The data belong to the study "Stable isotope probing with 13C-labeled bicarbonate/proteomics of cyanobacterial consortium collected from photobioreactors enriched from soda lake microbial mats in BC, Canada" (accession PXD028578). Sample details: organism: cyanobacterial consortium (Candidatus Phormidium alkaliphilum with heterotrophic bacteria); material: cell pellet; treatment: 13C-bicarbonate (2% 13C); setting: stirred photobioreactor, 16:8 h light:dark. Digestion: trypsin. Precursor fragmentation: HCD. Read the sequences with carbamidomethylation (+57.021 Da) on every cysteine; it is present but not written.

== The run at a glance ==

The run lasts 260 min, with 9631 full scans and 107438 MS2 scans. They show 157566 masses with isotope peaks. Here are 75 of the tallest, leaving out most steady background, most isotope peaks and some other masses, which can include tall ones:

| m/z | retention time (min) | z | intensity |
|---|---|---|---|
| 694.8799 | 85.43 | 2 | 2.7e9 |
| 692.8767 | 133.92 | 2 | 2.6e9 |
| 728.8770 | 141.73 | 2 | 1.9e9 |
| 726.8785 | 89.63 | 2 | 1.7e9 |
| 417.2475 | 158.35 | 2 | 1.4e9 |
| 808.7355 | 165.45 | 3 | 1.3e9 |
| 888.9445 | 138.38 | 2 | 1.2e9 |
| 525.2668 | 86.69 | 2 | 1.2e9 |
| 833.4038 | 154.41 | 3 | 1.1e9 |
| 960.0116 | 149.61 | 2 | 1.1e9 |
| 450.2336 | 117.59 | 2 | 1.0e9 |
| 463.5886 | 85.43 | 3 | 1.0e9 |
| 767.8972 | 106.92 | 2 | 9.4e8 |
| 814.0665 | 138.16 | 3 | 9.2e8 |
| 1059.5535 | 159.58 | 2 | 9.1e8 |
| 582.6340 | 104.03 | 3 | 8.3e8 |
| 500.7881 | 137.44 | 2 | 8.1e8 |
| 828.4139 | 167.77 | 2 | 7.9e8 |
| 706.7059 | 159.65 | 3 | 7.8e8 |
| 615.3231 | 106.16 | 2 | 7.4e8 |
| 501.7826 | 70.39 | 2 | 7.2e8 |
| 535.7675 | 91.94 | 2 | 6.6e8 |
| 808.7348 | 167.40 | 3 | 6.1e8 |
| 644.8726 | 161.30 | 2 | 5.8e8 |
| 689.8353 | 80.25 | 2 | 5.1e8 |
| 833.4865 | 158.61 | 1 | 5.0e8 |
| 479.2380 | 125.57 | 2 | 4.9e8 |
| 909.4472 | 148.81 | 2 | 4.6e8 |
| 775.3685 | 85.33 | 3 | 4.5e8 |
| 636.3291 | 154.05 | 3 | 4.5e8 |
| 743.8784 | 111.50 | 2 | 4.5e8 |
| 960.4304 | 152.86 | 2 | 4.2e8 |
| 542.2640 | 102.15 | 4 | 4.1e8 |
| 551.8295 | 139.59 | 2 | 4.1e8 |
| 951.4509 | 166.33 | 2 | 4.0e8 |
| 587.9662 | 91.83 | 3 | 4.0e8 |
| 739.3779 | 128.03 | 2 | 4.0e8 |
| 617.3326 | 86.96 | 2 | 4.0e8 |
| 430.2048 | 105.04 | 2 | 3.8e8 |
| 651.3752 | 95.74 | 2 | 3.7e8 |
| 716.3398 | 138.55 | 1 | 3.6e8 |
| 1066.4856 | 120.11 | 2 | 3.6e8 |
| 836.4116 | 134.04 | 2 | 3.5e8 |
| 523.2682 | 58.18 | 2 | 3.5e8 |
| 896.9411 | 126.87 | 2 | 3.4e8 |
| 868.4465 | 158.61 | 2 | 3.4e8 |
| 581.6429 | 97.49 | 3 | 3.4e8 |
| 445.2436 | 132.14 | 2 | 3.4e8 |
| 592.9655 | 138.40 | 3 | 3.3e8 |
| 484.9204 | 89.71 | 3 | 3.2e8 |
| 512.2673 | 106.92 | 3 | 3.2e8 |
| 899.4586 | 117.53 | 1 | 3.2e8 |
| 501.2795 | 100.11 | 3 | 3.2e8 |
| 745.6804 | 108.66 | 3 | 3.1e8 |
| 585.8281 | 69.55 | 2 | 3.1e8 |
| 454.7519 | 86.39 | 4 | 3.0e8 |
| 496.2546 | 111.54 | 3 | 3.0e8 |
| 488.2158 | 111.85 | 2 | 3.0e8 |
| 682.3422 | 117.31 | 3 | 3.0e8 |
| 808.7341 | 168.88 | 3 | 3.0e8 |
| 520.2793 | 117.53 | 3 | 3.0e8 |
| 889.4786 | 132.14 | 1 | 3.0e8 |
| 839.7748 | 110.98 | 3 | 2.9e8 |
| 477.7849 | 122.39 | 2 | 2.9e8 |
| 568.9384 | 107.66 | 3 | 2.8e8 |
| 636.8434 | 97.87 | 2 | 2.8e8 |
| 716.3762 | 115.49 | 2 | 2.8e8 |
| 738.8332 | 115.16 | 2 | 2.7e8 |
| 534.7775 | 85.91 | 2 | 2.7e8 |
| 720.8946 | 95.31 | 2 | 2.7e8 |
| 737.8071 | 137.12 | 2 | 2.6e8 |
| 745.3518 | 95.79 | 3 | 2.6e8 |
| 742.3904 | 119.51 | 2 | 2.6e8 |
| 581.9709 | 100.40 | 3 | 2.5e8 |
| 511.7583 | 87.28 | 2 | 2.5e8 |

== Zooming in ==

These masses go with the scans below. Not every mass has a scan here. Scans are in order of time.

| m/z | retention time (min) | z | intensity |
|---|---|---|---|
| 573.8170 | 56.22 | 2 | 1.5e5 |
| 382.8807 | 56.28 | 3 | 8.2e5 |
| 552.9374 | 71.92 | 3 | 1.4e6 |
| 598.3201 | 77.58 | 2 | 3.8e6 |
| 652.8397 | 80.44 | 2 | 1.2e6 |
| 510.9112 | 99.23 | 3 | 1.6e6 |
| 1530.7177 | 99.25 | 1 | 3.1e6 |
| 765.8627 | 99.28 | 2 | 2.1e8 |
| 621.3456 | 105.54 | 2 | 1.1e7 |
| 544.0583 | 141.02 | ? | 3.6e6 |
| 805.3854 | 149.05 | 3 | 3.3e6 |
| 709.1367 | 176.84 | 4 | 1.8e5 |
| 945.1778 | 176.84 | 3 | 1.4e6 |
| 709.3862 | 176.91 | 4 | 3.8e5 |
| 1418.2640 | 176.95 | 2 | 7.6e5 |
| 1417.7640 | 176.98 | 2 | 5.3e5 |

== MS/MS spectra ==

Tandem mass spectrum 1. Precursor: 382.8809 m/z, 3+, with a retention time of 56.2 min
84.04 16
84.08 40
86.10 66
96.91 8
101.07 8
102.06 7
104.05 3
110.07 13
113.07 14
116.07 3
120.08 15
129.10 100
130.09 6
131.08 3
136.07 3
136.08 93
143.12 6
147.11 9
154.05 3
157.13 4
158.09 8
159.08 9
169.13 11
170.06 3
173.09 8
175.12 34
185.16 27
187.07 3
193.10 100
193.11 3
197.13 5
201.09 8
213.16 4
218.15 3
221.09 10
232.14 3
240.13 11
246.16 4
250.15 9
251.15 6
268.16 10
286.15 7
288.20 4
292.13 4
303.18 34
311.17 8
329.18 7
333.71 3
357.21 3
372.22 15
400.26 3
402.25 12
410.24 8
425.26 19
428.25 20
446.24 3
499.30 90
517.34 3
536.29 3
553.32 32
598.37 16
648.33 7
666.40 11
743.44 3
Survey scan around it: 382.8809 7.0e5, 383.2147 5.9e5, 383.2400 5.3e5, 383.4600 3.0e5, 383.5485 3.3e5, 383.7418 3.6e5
Identified fragments: [(175.12, "y1"), (232.14, "y2"), (303.18, "y3"), (402.25, "y4"), (499.30, "y5"), (250.15, "y5²⁺"), (598.37, "y6"), (428.25, "y8²⁺"), (221.09, "b2"), (292.13, "b3"), (648.33, "b6"), (158.09, "y1-NH3"), (286.15, "y3-NH3"), (193.11, "y4-NH3²⁺"), (193.10, "a2"), (169.13, "int. VP-CO"), (173.09, "int. AE-CO"), (197.13, "int. VP"), (201.09, "int. AE"), (311.17, "int. AEK-H2O"), (329.18, "int. AEK"), (357.21, "int. EKV"), (84.04, "Imm-E-H2O"), (84.08, "Imm-K-NH3"), (102.06, "Imm-E"), (136.08, "Imm-Y")]
Ranked matches:
* GYAEKVPVAGR [secure, 99%]

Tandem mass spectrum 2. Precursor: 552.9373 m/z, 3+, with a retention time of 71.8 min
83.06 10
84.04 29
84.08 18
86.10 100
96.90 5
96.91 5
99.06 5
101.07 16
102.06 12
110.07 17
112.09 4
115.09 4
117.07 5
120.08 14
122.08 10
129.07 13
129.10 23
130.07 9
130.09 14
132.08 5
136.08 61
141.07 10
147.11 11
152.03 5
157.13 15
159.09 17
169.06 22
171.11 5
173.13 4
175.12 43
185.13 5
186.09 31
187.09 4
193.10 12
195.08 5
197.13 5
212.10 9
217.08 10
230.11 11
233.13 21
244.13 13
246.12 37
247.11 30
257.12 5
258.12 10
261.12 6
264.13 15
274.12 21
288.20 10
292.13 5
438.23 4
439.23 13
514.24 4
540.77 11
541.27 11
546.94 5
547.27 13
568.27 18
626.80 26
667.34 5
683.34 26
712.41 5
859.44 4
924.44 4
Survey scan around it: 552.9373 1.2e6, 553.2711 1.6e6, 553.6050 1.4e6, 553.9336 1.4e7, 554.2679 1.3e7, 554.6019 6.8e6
Identified fragments: [(175.12, "y1"), (439.23, "y3"), (568.27, "y4"), (667.34, "y5"), (924.44, "y8"), (540.77, "y9²⁺"), (626.80, "y11²⁺"), (683.34, "y12²⁺"), (292.13, "b2"), (274.12, "b2-H2O"), (101.07, "a1"), (264.13, "a2"), (546.94, "precursor-H2O³⁺"), (547.27, "precursor-NH3³⁺"), (129.07, "int. GA"), (171.11, "int. LG"), (84.04, "Imm-E-H2O"), (86.10, "Imm-L/I"), (102.06, "Imm-E"), (112.09, "Imm-R-NH3"), (136.08, "Imm-Y"), (541.27, "y9²⁺+i")]
Ranked matches:
* QYLGDREGAVETYR [secure, 99%]

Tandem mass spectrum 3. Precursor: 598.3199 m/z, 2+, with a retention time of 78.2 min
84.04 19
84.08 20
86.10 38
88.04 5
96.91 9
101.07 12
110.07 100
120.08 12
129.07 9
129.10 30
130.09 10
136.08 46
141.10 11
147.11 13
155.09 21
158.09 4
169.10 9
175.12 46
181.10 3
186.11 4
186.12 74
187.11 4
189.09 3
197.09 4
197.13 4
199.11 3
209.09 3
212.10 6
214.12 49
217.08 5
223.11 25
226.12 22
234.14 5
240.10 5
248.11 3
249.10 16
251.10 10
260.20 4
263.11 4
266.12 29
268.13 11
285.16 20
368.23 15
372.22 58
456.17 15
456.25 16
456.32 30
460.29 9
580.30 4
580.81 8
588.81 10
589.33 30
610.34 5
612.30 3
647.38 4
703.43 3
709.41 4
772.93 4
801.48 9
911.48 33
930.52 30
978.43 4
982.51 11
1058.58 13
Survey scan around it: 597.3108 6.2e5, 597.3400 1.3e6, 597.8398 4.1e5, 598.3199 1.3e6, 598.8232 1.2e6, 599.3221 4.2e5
Identified fragments: [(175.12, "y1"), (460.29, "y4"), (589.33, "y5"), (801.48, "y7"), (930.52, "y8"), (1058.58, "y9"), (266.12, "b2"), (158.09, "y1-NH3"), (372.22, "y3-NH3"), (248.11, "b2-H2O"), (249.10, "b2-NH3"), (84.04, "Imm-E-H2O"), (86.10, "Imm-L/I"), (101.07, "Imm-Q"), (110.07, "Imm-H")]
Ranked matches:
* HQEVIEALTR [favoured, 70%]

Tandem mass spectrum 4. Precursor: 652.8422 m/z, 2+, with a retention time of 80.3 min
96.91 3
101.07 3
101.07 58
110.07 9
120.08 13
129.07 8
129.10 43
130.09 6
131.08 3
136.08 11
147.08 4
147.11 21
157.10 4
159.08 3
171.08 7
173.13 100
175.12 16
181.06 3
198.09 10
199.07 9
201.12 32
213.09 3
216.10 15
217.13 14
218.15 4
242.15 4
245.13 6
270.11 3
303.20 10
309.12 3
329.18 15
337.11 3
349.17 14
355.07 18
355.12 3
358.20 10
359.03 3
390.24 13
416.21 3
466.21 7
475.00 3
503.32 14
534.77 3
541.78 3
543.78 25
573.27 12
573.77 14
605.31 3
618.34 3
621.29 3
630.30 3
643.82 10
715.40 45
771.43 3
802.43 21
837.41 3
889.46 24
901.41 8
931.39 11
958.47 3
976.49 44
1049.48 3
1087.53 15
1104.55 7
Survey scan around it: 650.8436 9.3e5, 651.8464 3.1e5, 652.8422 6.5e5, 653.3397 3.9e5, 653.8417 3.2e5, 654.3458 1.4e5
Identified fragments: [(147.11, "y1"), (303.20, "y3"), (390.24, "y4"), (503.32, "y5"), (618.34, "y6"), (715.40, "y7"), (358.20, "y7²⁺"), (802.43, "y8"), (889.46, "y9"), (976.49, "y10"), (1104.55, "y11"), (201.12, "b2"), (329.18, "b3"), (416.21, "b4"), (129.10, "y1-H2O"), (130.09, "y1-NH3"), (1087.53, "y11-NH3"), (543.78, "y11-H2O²⁺"), (173.13, "a2"), (157.10, "int. GV"), (198.09, "int. QS-H2O"), (213.09, "int. PD"), (216.10, "int. QS"), (242.15, "int. LQ"), (101.07, "Imm-Q")]
Ranked matches:
* SLQSSSPDLSGVK [probable, 90%]

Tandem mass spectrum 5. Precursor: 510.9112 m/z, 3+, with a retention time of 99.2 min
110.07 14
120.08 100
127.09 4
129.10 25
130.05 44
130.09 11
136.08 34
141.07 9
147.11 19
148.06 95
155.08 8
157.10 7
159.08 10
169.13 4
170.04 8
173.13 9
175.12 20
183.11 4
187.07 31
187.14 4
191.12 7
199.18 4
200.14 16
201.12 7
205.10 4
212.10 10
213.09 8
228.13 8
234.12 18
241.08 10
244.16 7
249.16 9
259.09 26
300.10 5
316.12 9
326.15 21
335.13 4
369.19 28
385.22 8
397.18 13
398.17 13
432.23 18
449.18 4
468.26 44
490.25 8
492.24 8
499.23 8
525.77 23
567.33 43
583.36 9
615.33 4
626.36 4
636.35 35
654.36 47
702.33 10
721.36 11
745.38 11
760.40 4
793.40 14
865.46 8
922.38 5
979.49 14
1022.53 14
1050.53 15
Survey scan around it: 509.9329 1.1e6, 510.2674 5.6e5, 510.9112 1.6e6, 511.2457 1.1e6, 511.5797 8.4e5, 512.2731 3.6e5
Identified fragments: [(148.06, "y1"), (369.19, "b3"), (468.26, "b4"), (567.33, "b5"), (654.36, "b6"), (979.49, "b10"), (490.25, "b10²⁺"), (1050.53, "b11"), (525.77, "b11²⁺"), (130.05, "y1-H2O"), (259.09, "y2-H2O"), (316.12, "y3-H2O"), (636.35, "b6-H2O"), (1022.53, "a11"), (127.09, "int. PG-CO"), (155.08, "int. PG"), (159.08, "int. GE-CO"), (187.07, "int. GE"), (205.10, "int. FG"), (212.10, "int. PGG"), (213.09, "int. PD"), (326.15, "int. PGGN"), (397.18, "int. PGGNA"), (120.08, "Imm-F")]
Ranked matches:
* RPDVVSPGGNAFGEE [secure, 99%]

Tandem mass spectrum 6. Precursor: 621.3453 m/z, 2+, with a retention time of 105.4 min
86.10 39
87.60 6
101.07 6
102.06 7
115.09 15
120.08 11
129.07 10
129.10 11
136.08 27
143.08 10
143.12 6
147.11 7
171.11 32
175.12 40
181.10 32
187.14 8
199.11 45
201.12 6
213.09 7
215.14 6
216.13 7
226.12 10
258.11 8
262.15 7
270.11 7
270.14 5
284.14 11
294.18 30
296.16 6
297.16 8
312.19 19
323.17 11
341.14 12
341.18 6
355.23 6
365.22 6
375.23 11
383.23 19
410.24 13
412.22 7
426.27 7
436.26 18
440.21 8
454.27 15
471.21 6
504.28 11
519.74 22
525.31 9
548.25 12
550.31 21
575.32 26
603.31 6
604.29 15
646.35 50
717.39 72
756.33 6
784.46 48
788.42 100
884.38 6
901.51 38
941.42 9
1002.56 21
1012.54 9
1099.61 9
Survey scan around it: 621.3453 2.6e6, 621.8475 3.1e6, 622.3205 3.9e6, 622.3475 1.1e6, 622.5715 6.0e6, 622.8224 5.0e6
Identified fragments: [(175.12, "y1"), (262.15, "y2"), (375.23, "y3"), (504.28, "y4"), (575.32, "y5"), (646.35, "y6"), (717.39, "y7"), (788.42, "y8"), (901.51, "y9"), (1002.56, "y10"), (1099.61, "y11"), (550.31, "y11²⁺"), (143.08, "b2"), (341.18, "b4"), (454.27, "b5"), (525.31, "b6"), (323.17, "b4-H2O"), (436.26, "b5-H2O"), (115.09, "a2"), (426.27, "a5"), (171.11, "int. PT-CO"), (181.10, "int. PT-H2O"), (187.14, "int. TL-CO"), (199.11, "int. PT"), (201.12, "int. IS"), (215.14, "int. TL"), (270.14, "int. APT"), (294.18, "int. PTL-H2O"), (312.19, "int. PTL"), (383.23, "int. APTL"), (86.10, "Imm-L/I"), (102.06, "Imm-E")]
Ranked matches:
* AAPTLAAAAEISR [secure, 99%]

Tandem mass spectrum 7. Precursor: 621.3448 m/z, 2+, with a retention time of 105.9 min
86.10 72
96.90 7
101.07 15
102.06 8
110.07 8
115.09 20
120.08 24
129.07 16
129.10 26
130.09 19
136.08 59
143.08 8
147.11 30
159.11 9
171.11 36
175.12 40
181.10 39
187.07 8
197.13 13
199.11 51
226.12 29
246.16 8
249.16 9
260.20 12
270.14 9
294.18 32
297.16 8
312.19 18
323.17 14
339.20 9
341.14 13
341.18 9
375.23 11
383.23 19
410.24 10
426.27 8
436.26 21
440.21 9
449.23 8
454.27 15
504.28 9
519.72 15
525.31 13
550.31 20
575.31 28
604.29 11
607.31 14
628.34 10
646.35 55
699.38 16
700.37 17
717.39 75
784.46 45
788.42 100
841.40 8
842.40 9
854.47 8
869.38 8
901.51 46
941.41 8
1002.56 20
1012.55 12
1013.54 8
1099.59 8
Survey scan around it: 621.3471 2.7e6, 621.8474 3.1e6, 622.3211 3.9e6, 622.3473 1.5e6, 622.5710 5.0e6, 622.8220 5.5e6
Same precursor as scan 6. The peaks in common include scan 6's y4, y5, y6, y7, y8, y9, y10 and y11²⁺.
Identified fragments: [(175.12, "y1"), (504.28, "y4"), (575.31, "y5"), (646.35, "y6"), (717.39, "y7"), (788.42, "y8"), (901.51, "y9"), (1002.56, "y10"), (550.31, "y11²⁺"), (143.08, "b2"), (341.18, "b4"), (454.27, "b5"), (525.31, "b6"), (628.34, "y6-H2O"), (699.38, "y7-H2O"), (323.17, "b4-H2O"), (436.26, "b5-H2O"), (115.09, "a2"), (426.27, "a5"), (171.11, "int. PT-CO"), (181.10, "int. PT-H2O"), (199.11, "int. PT"), (270.14, "int. APT"), (294.18, "int. PTL-H2O"), (312.19, "int. PTL"), (383.23, "int. APTL"), (86.10, "Imm-L/I"), (102.06, "Imm-E")]
Ranked matches:
* AAPTLAAAAEISR [secure, 99%]

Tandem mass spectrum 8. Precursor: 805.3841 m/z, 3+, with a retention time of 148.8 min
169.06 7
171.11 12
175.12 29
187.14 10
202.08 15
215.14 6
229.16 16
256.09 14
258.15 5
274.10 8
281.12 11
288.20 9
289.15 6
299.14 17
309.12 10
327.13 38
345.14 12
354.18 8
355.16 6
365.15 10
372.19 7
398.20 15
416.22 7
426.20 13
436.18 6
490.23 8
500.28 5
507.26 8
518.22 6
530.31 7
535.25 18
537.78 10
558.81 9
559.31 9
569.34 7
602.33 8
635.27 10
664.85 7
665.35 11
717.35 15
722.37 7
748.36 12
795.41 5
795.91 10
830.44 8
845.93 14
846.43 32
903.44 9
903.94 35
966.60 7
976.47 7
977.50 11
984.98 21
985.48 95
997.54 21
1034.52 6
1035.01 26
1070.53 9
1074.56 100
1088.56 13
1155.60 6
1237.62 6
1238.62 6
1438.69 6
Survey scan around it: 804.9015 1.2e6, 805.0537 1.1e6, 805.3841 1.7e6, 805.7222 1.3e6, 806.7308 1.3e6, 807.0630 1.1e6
Identified fragments: [(175.12, "y1"), (635.27, "y6"), (748.36, "y7"), (558.81, "y10²⁺"), (664.85, "y12²⁺"), (722.37, "y13²⁺"), (795.91, "y14²⁺"), (846.43, "y15²⁺"), (903.94, "y16²⁺"), (985.48, "y17²⁺"), (1035.01, "y18²⁺"), (1070.53, "y19²⁺"), (274.10, "b3"), (345.14, "b4"), (281.12, "y5-NH3²⁺"), (976.47, "y17-H2O²⁺"), (169.06, "b2-H2O"), (256.09, "b3-H2O"), (327.13, "b4-H2O"), (426.20, "b5-H2O"), (171.11, "int. AV"), (202.08, "int. SN"), (258.15, "int. SAV"), (559.31, "y10²⁺+i"), (665.35, "y12²⁺+i")]
Ranked matches:
* EGSAVYDTFN[+0.9840]PDRIVLGSNSDR picked at isotope +1 [uncertain, 50%]
* EGSAVYDTFNPDRIVLGSNSDR picked at isotope +2 [outside chance, 35%]

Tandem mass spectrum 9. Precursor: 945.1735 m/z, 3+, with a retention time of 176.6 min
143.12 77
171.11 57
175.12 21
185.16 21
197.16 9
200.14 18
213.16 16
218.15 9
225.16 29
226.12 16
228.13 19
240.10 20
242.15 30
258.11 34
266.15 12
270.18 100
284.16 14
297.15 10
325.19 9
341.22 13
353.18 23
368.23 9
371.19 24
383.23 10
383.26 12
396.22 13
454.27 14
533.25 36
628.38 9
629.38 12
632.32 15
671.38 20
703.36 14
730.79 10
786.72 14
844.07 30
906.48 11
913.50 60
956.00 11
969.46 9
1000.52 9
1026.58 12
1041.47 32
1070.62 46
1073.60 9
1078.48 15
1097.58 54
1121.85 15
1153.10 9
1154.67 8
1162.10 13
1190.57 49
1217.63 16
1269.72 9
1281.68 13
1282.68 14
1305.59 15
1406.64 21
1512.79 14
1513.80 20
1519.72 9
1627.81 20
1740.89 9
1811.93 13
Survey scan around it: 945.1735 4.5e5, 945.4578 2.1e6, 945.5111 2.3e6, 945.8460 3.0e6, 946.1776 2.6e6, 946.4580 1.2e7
Identified fragments: [(218.15, "y2"), (533.25, "y5"), (632.32, "y6"), (703.36, "y7"), (913.50, "y9"), (1026.58, "y10"), (1154.67, "y11"), (1512.79, "y14"), (1627.81, "y15"), (1740.89, "y16"), (1811.93, "y17"), (906.48, "y17²⁺"), (956.00, "y18²⁺"), (1097.58, "y21²⁺"), (1162.10, "y22²⁺"), (1282.68, "y24²⁺"), (171.11, "b2"), (270.18, "b3"), (383.26, "b4"), (200.14, "y2-H2O"), (1153.10, "y22-H2O²⁺"), (1217.63, "y23-NH3²⁺"), (143.12, "a2"), (185.16, "int. IV-CO"), (213.16, "int. IV"), (228.13, "int. AVG"), (242.15, "int. LQ"), (266.15, "int. PSV-H2O"), (284.16, "int. PSV"), (341.22, "int. VLQ"), (383.23, "int. PSVV"), (454.27, "int. DKLP"), (1513.80, "y14+i")]
Ranked matches:
* GIVLQEPSVVAIDQDDKLPLAVGEEAK [secure, 99%]
Probably co-isolated: EQLLTDPDEAVEFVER (2+, m/z 945.46): y1 175.12, b2 258.11, b3 371.19, b9 1041.47, y10 1190.57, y11 1305.59, y12 1406.64, y13 1519.72

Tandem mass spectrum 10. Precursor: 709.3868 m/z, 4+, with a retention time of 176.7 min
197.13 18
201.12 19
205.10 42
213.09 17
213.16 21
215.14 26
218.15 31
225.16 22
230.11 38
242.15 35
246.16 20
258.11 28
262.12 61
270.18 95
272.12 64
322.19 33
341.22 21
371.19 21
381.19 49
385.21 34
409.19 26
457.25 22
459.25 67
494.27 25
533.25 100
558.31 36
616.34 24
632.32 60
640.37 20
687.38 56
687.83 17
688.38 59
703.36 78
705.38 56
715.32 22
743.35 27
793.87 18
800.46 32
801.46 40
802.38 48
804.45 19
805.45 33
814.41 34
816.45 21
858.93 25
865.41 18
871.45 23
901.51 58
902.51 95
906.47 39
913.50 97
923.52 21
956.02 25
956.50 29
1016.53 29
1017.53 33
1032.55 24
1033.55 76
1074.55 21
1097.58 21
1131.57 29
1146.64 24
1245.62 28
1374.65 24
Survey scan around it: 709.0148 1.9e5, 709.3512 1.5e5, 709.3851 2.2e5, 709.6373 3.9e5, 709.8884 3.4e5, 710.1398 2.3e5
Identified fragments: [(218.15, "y2"), (533.25, "y5"), (632.32, "y6"), (703.36, "y7"), (816.45, "y8"), (913.50, "y9"), (457.25, "y9²⁺"), (814.41, "y15²⁺"), (906.47, "y17²⁺"), (1097.58, "y21²⁺"), (270.18, "b3"), (640.37, "b6"), (923.52, "b9"), (201.12, "y2-NH3"), (341.22, "int. VLQ"), (371.19, "int. LQE")]
Ranked matches:
* GIVLQEPSVVAIDQDDKLPLAVGEEAK picked at isotope +1 [probable, 90%]

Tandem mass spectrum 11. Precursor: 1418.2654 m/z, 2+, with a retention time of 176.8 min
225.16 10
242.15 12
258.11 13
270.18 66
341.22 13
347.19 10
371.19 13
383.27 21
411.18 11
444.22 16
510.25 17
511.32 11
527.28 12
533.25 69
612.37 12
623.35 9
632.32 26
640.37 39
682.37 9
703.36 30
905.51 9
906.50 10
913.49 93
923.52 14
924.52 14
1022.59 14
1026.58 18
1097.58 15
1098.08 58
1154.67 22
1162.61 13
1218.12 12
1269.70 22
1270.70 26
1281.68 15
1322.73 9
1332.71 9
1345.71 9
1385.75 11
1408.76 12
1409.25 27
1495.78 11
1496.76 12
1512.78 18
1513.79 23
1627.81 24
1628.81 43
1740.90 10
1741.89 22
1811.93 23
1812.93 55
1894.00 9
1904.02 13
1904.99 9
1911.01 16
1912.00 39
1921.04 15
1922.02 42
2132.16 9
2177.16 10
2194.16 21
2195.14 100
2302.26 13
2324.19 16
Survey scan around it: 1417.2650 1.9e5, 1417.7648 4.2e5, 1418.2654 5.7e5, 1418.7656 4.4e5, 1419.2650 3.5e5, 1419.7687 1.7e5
Identified fragments: [(347.19, "y3"), (533.25, "y5"), (632.32, "y6"), (703.36, "y7"), (913.49, "y9"), (1026.58, "y10"), (1154.67, "y11"), (1269.70, "y12"), (1513.79, "y14"), (1628.81, "y15"), (1741.89, "y16"), (1812.93, "y17"), (1912.00, "y18"), (2195.14, "y21"), (1098.08, "y21²⁺"), (2324.19, "y22"), (1162.61, "y22²⁺"), (1332.71, "y25²⁺"), (270.18, "b3"), (383.27, "b4"), (511.32, "b5"), (640.37, "b6"), (923.52, "b9"), (1022.59, "b10"), (1922.02, "b18"), (2132.16, "b20"), (2302.26, "b22"), (1495.78, "y14-H2O"), (1496.76, "y14-NH3"), (1894.00, "y18-H2O"), (2177.16, "y21-H2O"), (1218.12, "y23-NH3²⁺"), (623.35, "b6-NH3"), (905.51, "b9-H2O"), (906.50, "b9-NH3"), (1904.02, "b18-H2O"), (1904.99, "b18-NH3"), (612.37, "a6"), (1408.76, "precursor-H2O²⁺"), (1409.25, "precursor-NH3²⁺"), (242.15, "int. LQ"), (258.11, "int. QE"), (341.22, "int. VLQ"), (371.19, "int. LQE"), (924.52, "b9+i"), (1270.70, "y12+i")]
Ranked matches:
* GIVLQEPSVVAIDQ[+0.9840]DDKLPLAVGEEAK picked at isotope +1 [probable, 90%]

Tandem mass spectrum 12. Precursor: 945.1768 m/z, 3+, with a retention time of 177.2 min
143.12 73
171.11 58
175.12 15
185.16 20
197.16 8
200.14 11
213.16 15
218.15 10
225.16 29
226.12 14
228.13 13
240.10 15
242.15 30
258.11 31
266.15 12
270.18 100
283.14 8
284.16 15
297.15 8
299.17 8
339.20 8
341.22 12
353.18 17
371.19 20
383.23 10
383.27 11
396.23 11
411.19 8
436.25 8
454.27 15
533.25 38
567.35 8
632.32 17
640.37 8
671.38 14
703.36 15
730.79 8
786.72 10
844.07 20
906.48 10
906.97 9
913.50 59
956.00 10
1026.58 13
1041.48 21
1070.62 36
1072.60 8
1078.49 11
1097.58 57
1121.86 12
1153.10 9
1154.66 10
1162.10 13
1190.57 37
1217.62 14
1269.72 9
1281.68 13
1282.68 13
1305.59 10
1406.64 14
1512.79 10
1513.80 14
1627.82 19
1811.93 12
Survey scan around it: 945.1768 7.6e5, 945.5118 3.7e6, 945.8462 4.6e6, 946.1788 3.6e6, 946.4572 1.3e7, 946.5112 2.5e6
The same precursor as scan 9. Recurring here: that scan's y14, y15, y17, y17²⁺, y18²⁺, y21²⁺, y22²⁺ and y24²⁺.
Identified fragments: [(218.15, "y2"), (533.25, "y5"), (632.32, "y6"), (703.36, "y7"), (913.50, "y9"), (1026.58, "y10"), (1154.66, "y11"), (1512.79, "y14"), (1627.82, "y15"), (1811.93, "y17"), (906.48, "y17²⁺"), (956.00, "y18²⁺"), (1097.58, "y21²⁺"), (1162.10, "y22²⁺"), (1282.68, "y24²⁺"), (171.11, "b2"), (270.18, "b3"), (383.27, "b4"), (640.37, "b6"), (200.14, "y2-H2O"), (1153.10, "y22-H2O²⁺"), (1217.62, "y23-NH3²⁺"), (143.12, "a2"), (185.16, "int. IV-CO"), (213.16, "int. IV"), (228.13, "int. AVG"), (240.10, "int. QE-H2O"), (242.15, "int. LQ"), (258.11, "int. QE"), (266.15, "int. PSV-H2O"), (284.16, "int. PSV"), (341.22, "int. VLQ"), (353.18, "int. LQE-H2O"), (371.19, "int. LQE"), (383.23, "int. PSVV"), (454.27, "int. DKLP"), (1513.80, "y14+i")]
Ranked matches:
* GIVLQEPSVVAIDQDDKLPLAVGEEAK [secure, 99%]

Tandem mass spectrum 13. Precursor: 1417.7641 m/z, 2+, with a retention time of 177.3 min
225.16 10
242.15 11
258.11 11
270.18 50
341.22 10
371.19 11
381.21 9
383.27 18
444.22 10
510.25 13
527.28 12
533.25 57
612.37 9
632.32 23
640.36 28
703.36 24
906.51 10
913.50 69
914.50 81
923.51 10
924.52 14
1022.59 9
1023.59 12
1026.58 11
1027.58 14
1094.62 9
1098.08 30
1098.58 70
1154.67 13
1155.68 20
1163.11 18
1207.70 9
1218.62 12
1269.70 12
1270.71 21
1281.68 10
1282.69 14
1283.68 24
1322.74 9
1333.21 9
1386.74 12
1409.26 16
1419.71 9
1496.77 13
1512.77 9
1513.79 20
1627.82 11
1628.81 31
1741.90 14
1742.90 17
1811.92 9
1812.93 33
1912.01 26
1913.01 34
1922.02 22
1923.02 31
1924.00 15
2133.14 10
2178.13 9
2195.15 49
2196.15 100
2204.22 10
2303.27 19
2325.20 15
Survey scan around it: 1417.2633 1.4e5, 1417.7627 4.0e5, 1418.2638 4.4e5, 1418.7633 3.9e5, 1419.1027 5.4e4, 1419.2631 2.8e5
Relative to scan 12, the neutral mass is about 1.01 Da heavier. Recurring here: scan 12's b4, b6, y5, y6, y7, y9, y10 and y11. Moved by the same mass, divided by the ion's charge: scan 12's y14 to 1513.79, y15 to 1628.81, y17 to 1812.93, y21²⁺ to 1098.08.
Identified fragments: [(533.25, "y5"), (632.32, "y6"), (703.36, "y7"), (913.50, "y9"), (1026.58, "y10"), (1154.67, "y11"), (1269.70, "y12"), (1513.79, "y14"), (1628.81, "y15"), (1741.90, "y16"), (1812.93, "y17"), (1912.01, "y18"), (2195.15, "y21"), (1098.08, "y21²⁺"), (270.18, "b3"), (383.27, "b4"), (640.36, "b6"), (923.51, "b9"), (1022.59, "b10"), (1922.02, "b18"), (1496.77, "y14-NH3"), (2178.13, "y21-NH3"), (612.37, "a6"), (1409.26, "precursor-NH3²⁺"), (242.15, "int. LQ"), (258.11, "int. QE"), (341.22, "int. VLQ"), (371.19, "int. LQE"), (1023.59, "b10+i"), (1027.58, "y10+i"), (1098.58, "y21²⁺+i"), (1742.90, "y16+i"), (1913.01, "y18+i"), (1923.02, "b18+i"), (2196.15, "y21+i")]
Ranked matches:
* GIVLQEPSVVAIDQ[+0.9840]DDKLPLAVGEEAK [favoured, 80%]

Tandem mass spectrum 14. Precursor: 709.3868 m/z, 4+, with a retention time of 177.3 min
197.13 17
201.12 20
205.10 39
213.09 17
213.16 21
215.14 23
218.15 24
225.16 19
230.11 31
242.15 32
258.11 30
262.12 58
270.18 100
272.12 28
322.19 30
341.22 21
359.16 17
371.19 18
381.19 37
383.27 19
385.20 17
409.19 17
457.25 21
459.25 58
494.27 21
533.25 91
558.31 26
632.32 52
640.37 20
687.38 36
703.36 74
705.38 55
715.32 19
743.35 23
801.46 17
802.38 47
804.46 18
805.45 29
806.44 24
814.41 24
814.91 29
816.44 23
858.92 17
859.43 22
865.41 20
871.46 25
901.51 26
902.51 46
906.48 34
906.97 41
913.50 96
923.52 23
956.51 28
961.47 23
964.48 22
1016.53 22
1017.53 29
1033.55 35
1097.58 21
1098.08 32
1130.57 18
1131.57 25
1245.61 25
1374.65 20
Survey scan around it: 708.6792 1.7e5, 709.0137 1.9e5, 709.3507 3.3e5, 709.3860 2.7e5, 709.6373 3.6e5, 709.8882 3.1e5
Identified fragments: [(218.15, "y2"), (533.25, "y5"), (632.32, "y6"), (703.36, "y7"), (816.44, "y8"), (913.50, "y9"), (457.25, "y9²⁺"), (814.41, "y15²⁺"), (906.48, "y17²⁺"), (1097.58, "y21²⁺"), (270.18, "b3"), (383.27, "b4"), (640.37, "b6"), (923.52, "b9"), (201.12, "y2-NH3"), (806.44, "b8-H2O"), (341.22, "int. VLQ"), (359.16, "int. DDK"), (371.19, "int. LQE"), (814.91, "y15²⁺+i"), (1098.08, "y21²⁺+i")]
Ranked matches:
* GIVLQEPSVVAIDQDDKLPLAVGEEAK picked at isotope +1 [probable, 85%]

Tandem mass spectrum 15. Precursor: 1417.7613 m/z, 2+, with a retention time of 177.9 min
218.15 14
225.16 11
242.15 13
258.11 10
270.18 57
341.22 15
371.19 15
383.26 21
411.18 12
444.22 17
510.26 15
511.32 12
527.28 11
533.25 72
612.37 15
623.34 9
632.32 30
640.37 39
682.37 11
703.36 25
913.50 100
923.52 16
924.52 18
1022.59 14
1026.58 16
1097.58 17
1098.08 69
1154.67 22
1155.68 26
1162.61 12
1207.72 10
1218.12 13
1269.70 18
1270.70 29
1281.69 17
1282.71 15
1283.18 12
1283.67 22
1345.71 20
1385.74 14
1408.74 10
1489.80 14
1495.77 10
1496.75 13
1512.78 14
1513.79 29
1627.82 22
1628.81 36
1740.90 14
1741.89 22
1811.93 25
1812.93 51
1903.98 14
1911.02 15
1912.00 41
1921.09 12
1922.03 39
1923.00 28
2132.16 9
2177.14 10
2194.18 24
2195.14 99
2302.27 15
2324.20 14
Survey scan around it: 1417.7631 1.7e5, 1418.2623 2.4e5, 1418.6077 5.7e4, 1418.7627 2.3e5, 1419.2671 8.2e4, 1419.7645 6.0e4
Compared with scan 12, this peptide measures about 1.00 Da heavier. The peaks in common include that scan's b6, y2, y5, y6, y7, y9, y10 and y11. Shifted by that mass, divided by the ion's charge: scan 12's y14 to 1513.79, y15 to 1628.81, y17 to 1812.93, y21²⁺ to 1098.08, y22²⁺ to 1162.61.
Identified fragments: [(218.15, "y2"), (533.25, "y5"), (632.32, "y6"), (703.36, "y7"), (913.50, "y9"), (1026.58, "y10"), (1154.67, "y11"), (1269.70, "y12"), (1513.79, "y14"), (1628.81, "y15"), (1741.89, "y16"), (1812.93, "y17"), (1912.00, "y18"), (2195.14, "y21"), (1098.08, "y21²⁺"), (2324.20, "y22"), (1162.61, "y22²⁺"), (1283.18, "y24²⁺"), (270.18, "b3"), (383.26, "b4"), (511.32, "b5"), (640.37, "b6"), (923.52, "b9"), (1022.59, "b10"), (1922.03, "b18"), (2132.16, "b20"), (2302.27, "b22"), (1495.77, "y14-H2O"), (1496.75, "y14-NH3"), (2177.14, "y21-H2O"), (1218.12, "y23-NH3²⁺"), (623.34, "b6-NH3"), (1903.98, "b18-H2O"), (612.37, "a6"), (1408.74, "precursor-H2O²⁺"), (242.15, "int. LQ"), (258.11, "int. QE"), (341.22, "int. VLQ"), (371.19, "int. LQE"), (924.52, "b9+i"), (1155.68, "y11+i")]
Ranked matches:
* GIVLQEPSVVAIDQ[+0.9840]DDKLPLAVGEEAK [probable, 85%]

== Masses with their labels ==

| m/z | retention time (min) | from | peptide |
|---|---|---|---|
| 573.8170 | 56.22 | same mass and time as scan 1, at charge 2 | GYAEKVPVAGR |
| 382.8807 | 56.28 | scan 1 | GYAEKVPVAGR |
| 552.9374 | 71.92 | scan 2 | QYLGDREGAVETYR |
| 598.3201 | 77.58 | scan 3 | HQEVIEALTR (uncertain) |
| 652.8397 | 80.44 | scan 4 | SLQSSSPDLSGVK |
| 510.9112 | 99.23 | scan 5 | RPDVVSPGGNAFGEE |
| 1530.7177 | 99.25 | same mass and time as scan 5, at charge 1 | RPDVVSPGGNAFGEE |
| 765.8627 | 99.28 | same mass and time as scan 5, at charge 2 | RPDVVSPGGNAFGEE |
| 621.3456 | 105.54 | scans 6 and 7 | AAPTLAAAAEISR |
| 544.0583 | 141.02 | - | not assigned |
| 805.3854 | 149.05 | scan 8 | EGSAVYDTFN[+0.9840]PDRIVLGSNSDR picked at isotope +1 (uncertain) |
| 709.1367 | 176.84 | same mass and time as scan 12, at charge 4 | GIVLQEPSVVAIDQDDKLPLAVGEEAK |
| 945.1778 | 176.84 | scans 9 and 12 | GIVLQEPSVVAIDQDDKLPLAVGEEAK |
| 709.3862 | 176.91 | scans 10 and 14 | GIVLQEPSVVAIDQDDKLPLAVGEEAK picked at isotope +1 |
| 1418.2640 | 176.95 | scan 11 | GIVLQEPSVVAIDQ[+0.9840]DDKLPLAVGEEAK picked at isotope +1 |
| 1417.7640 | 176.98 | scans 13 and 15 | GIVLQEPSVVAIDQ[+0.9840]DDKLPLAVGEEAK |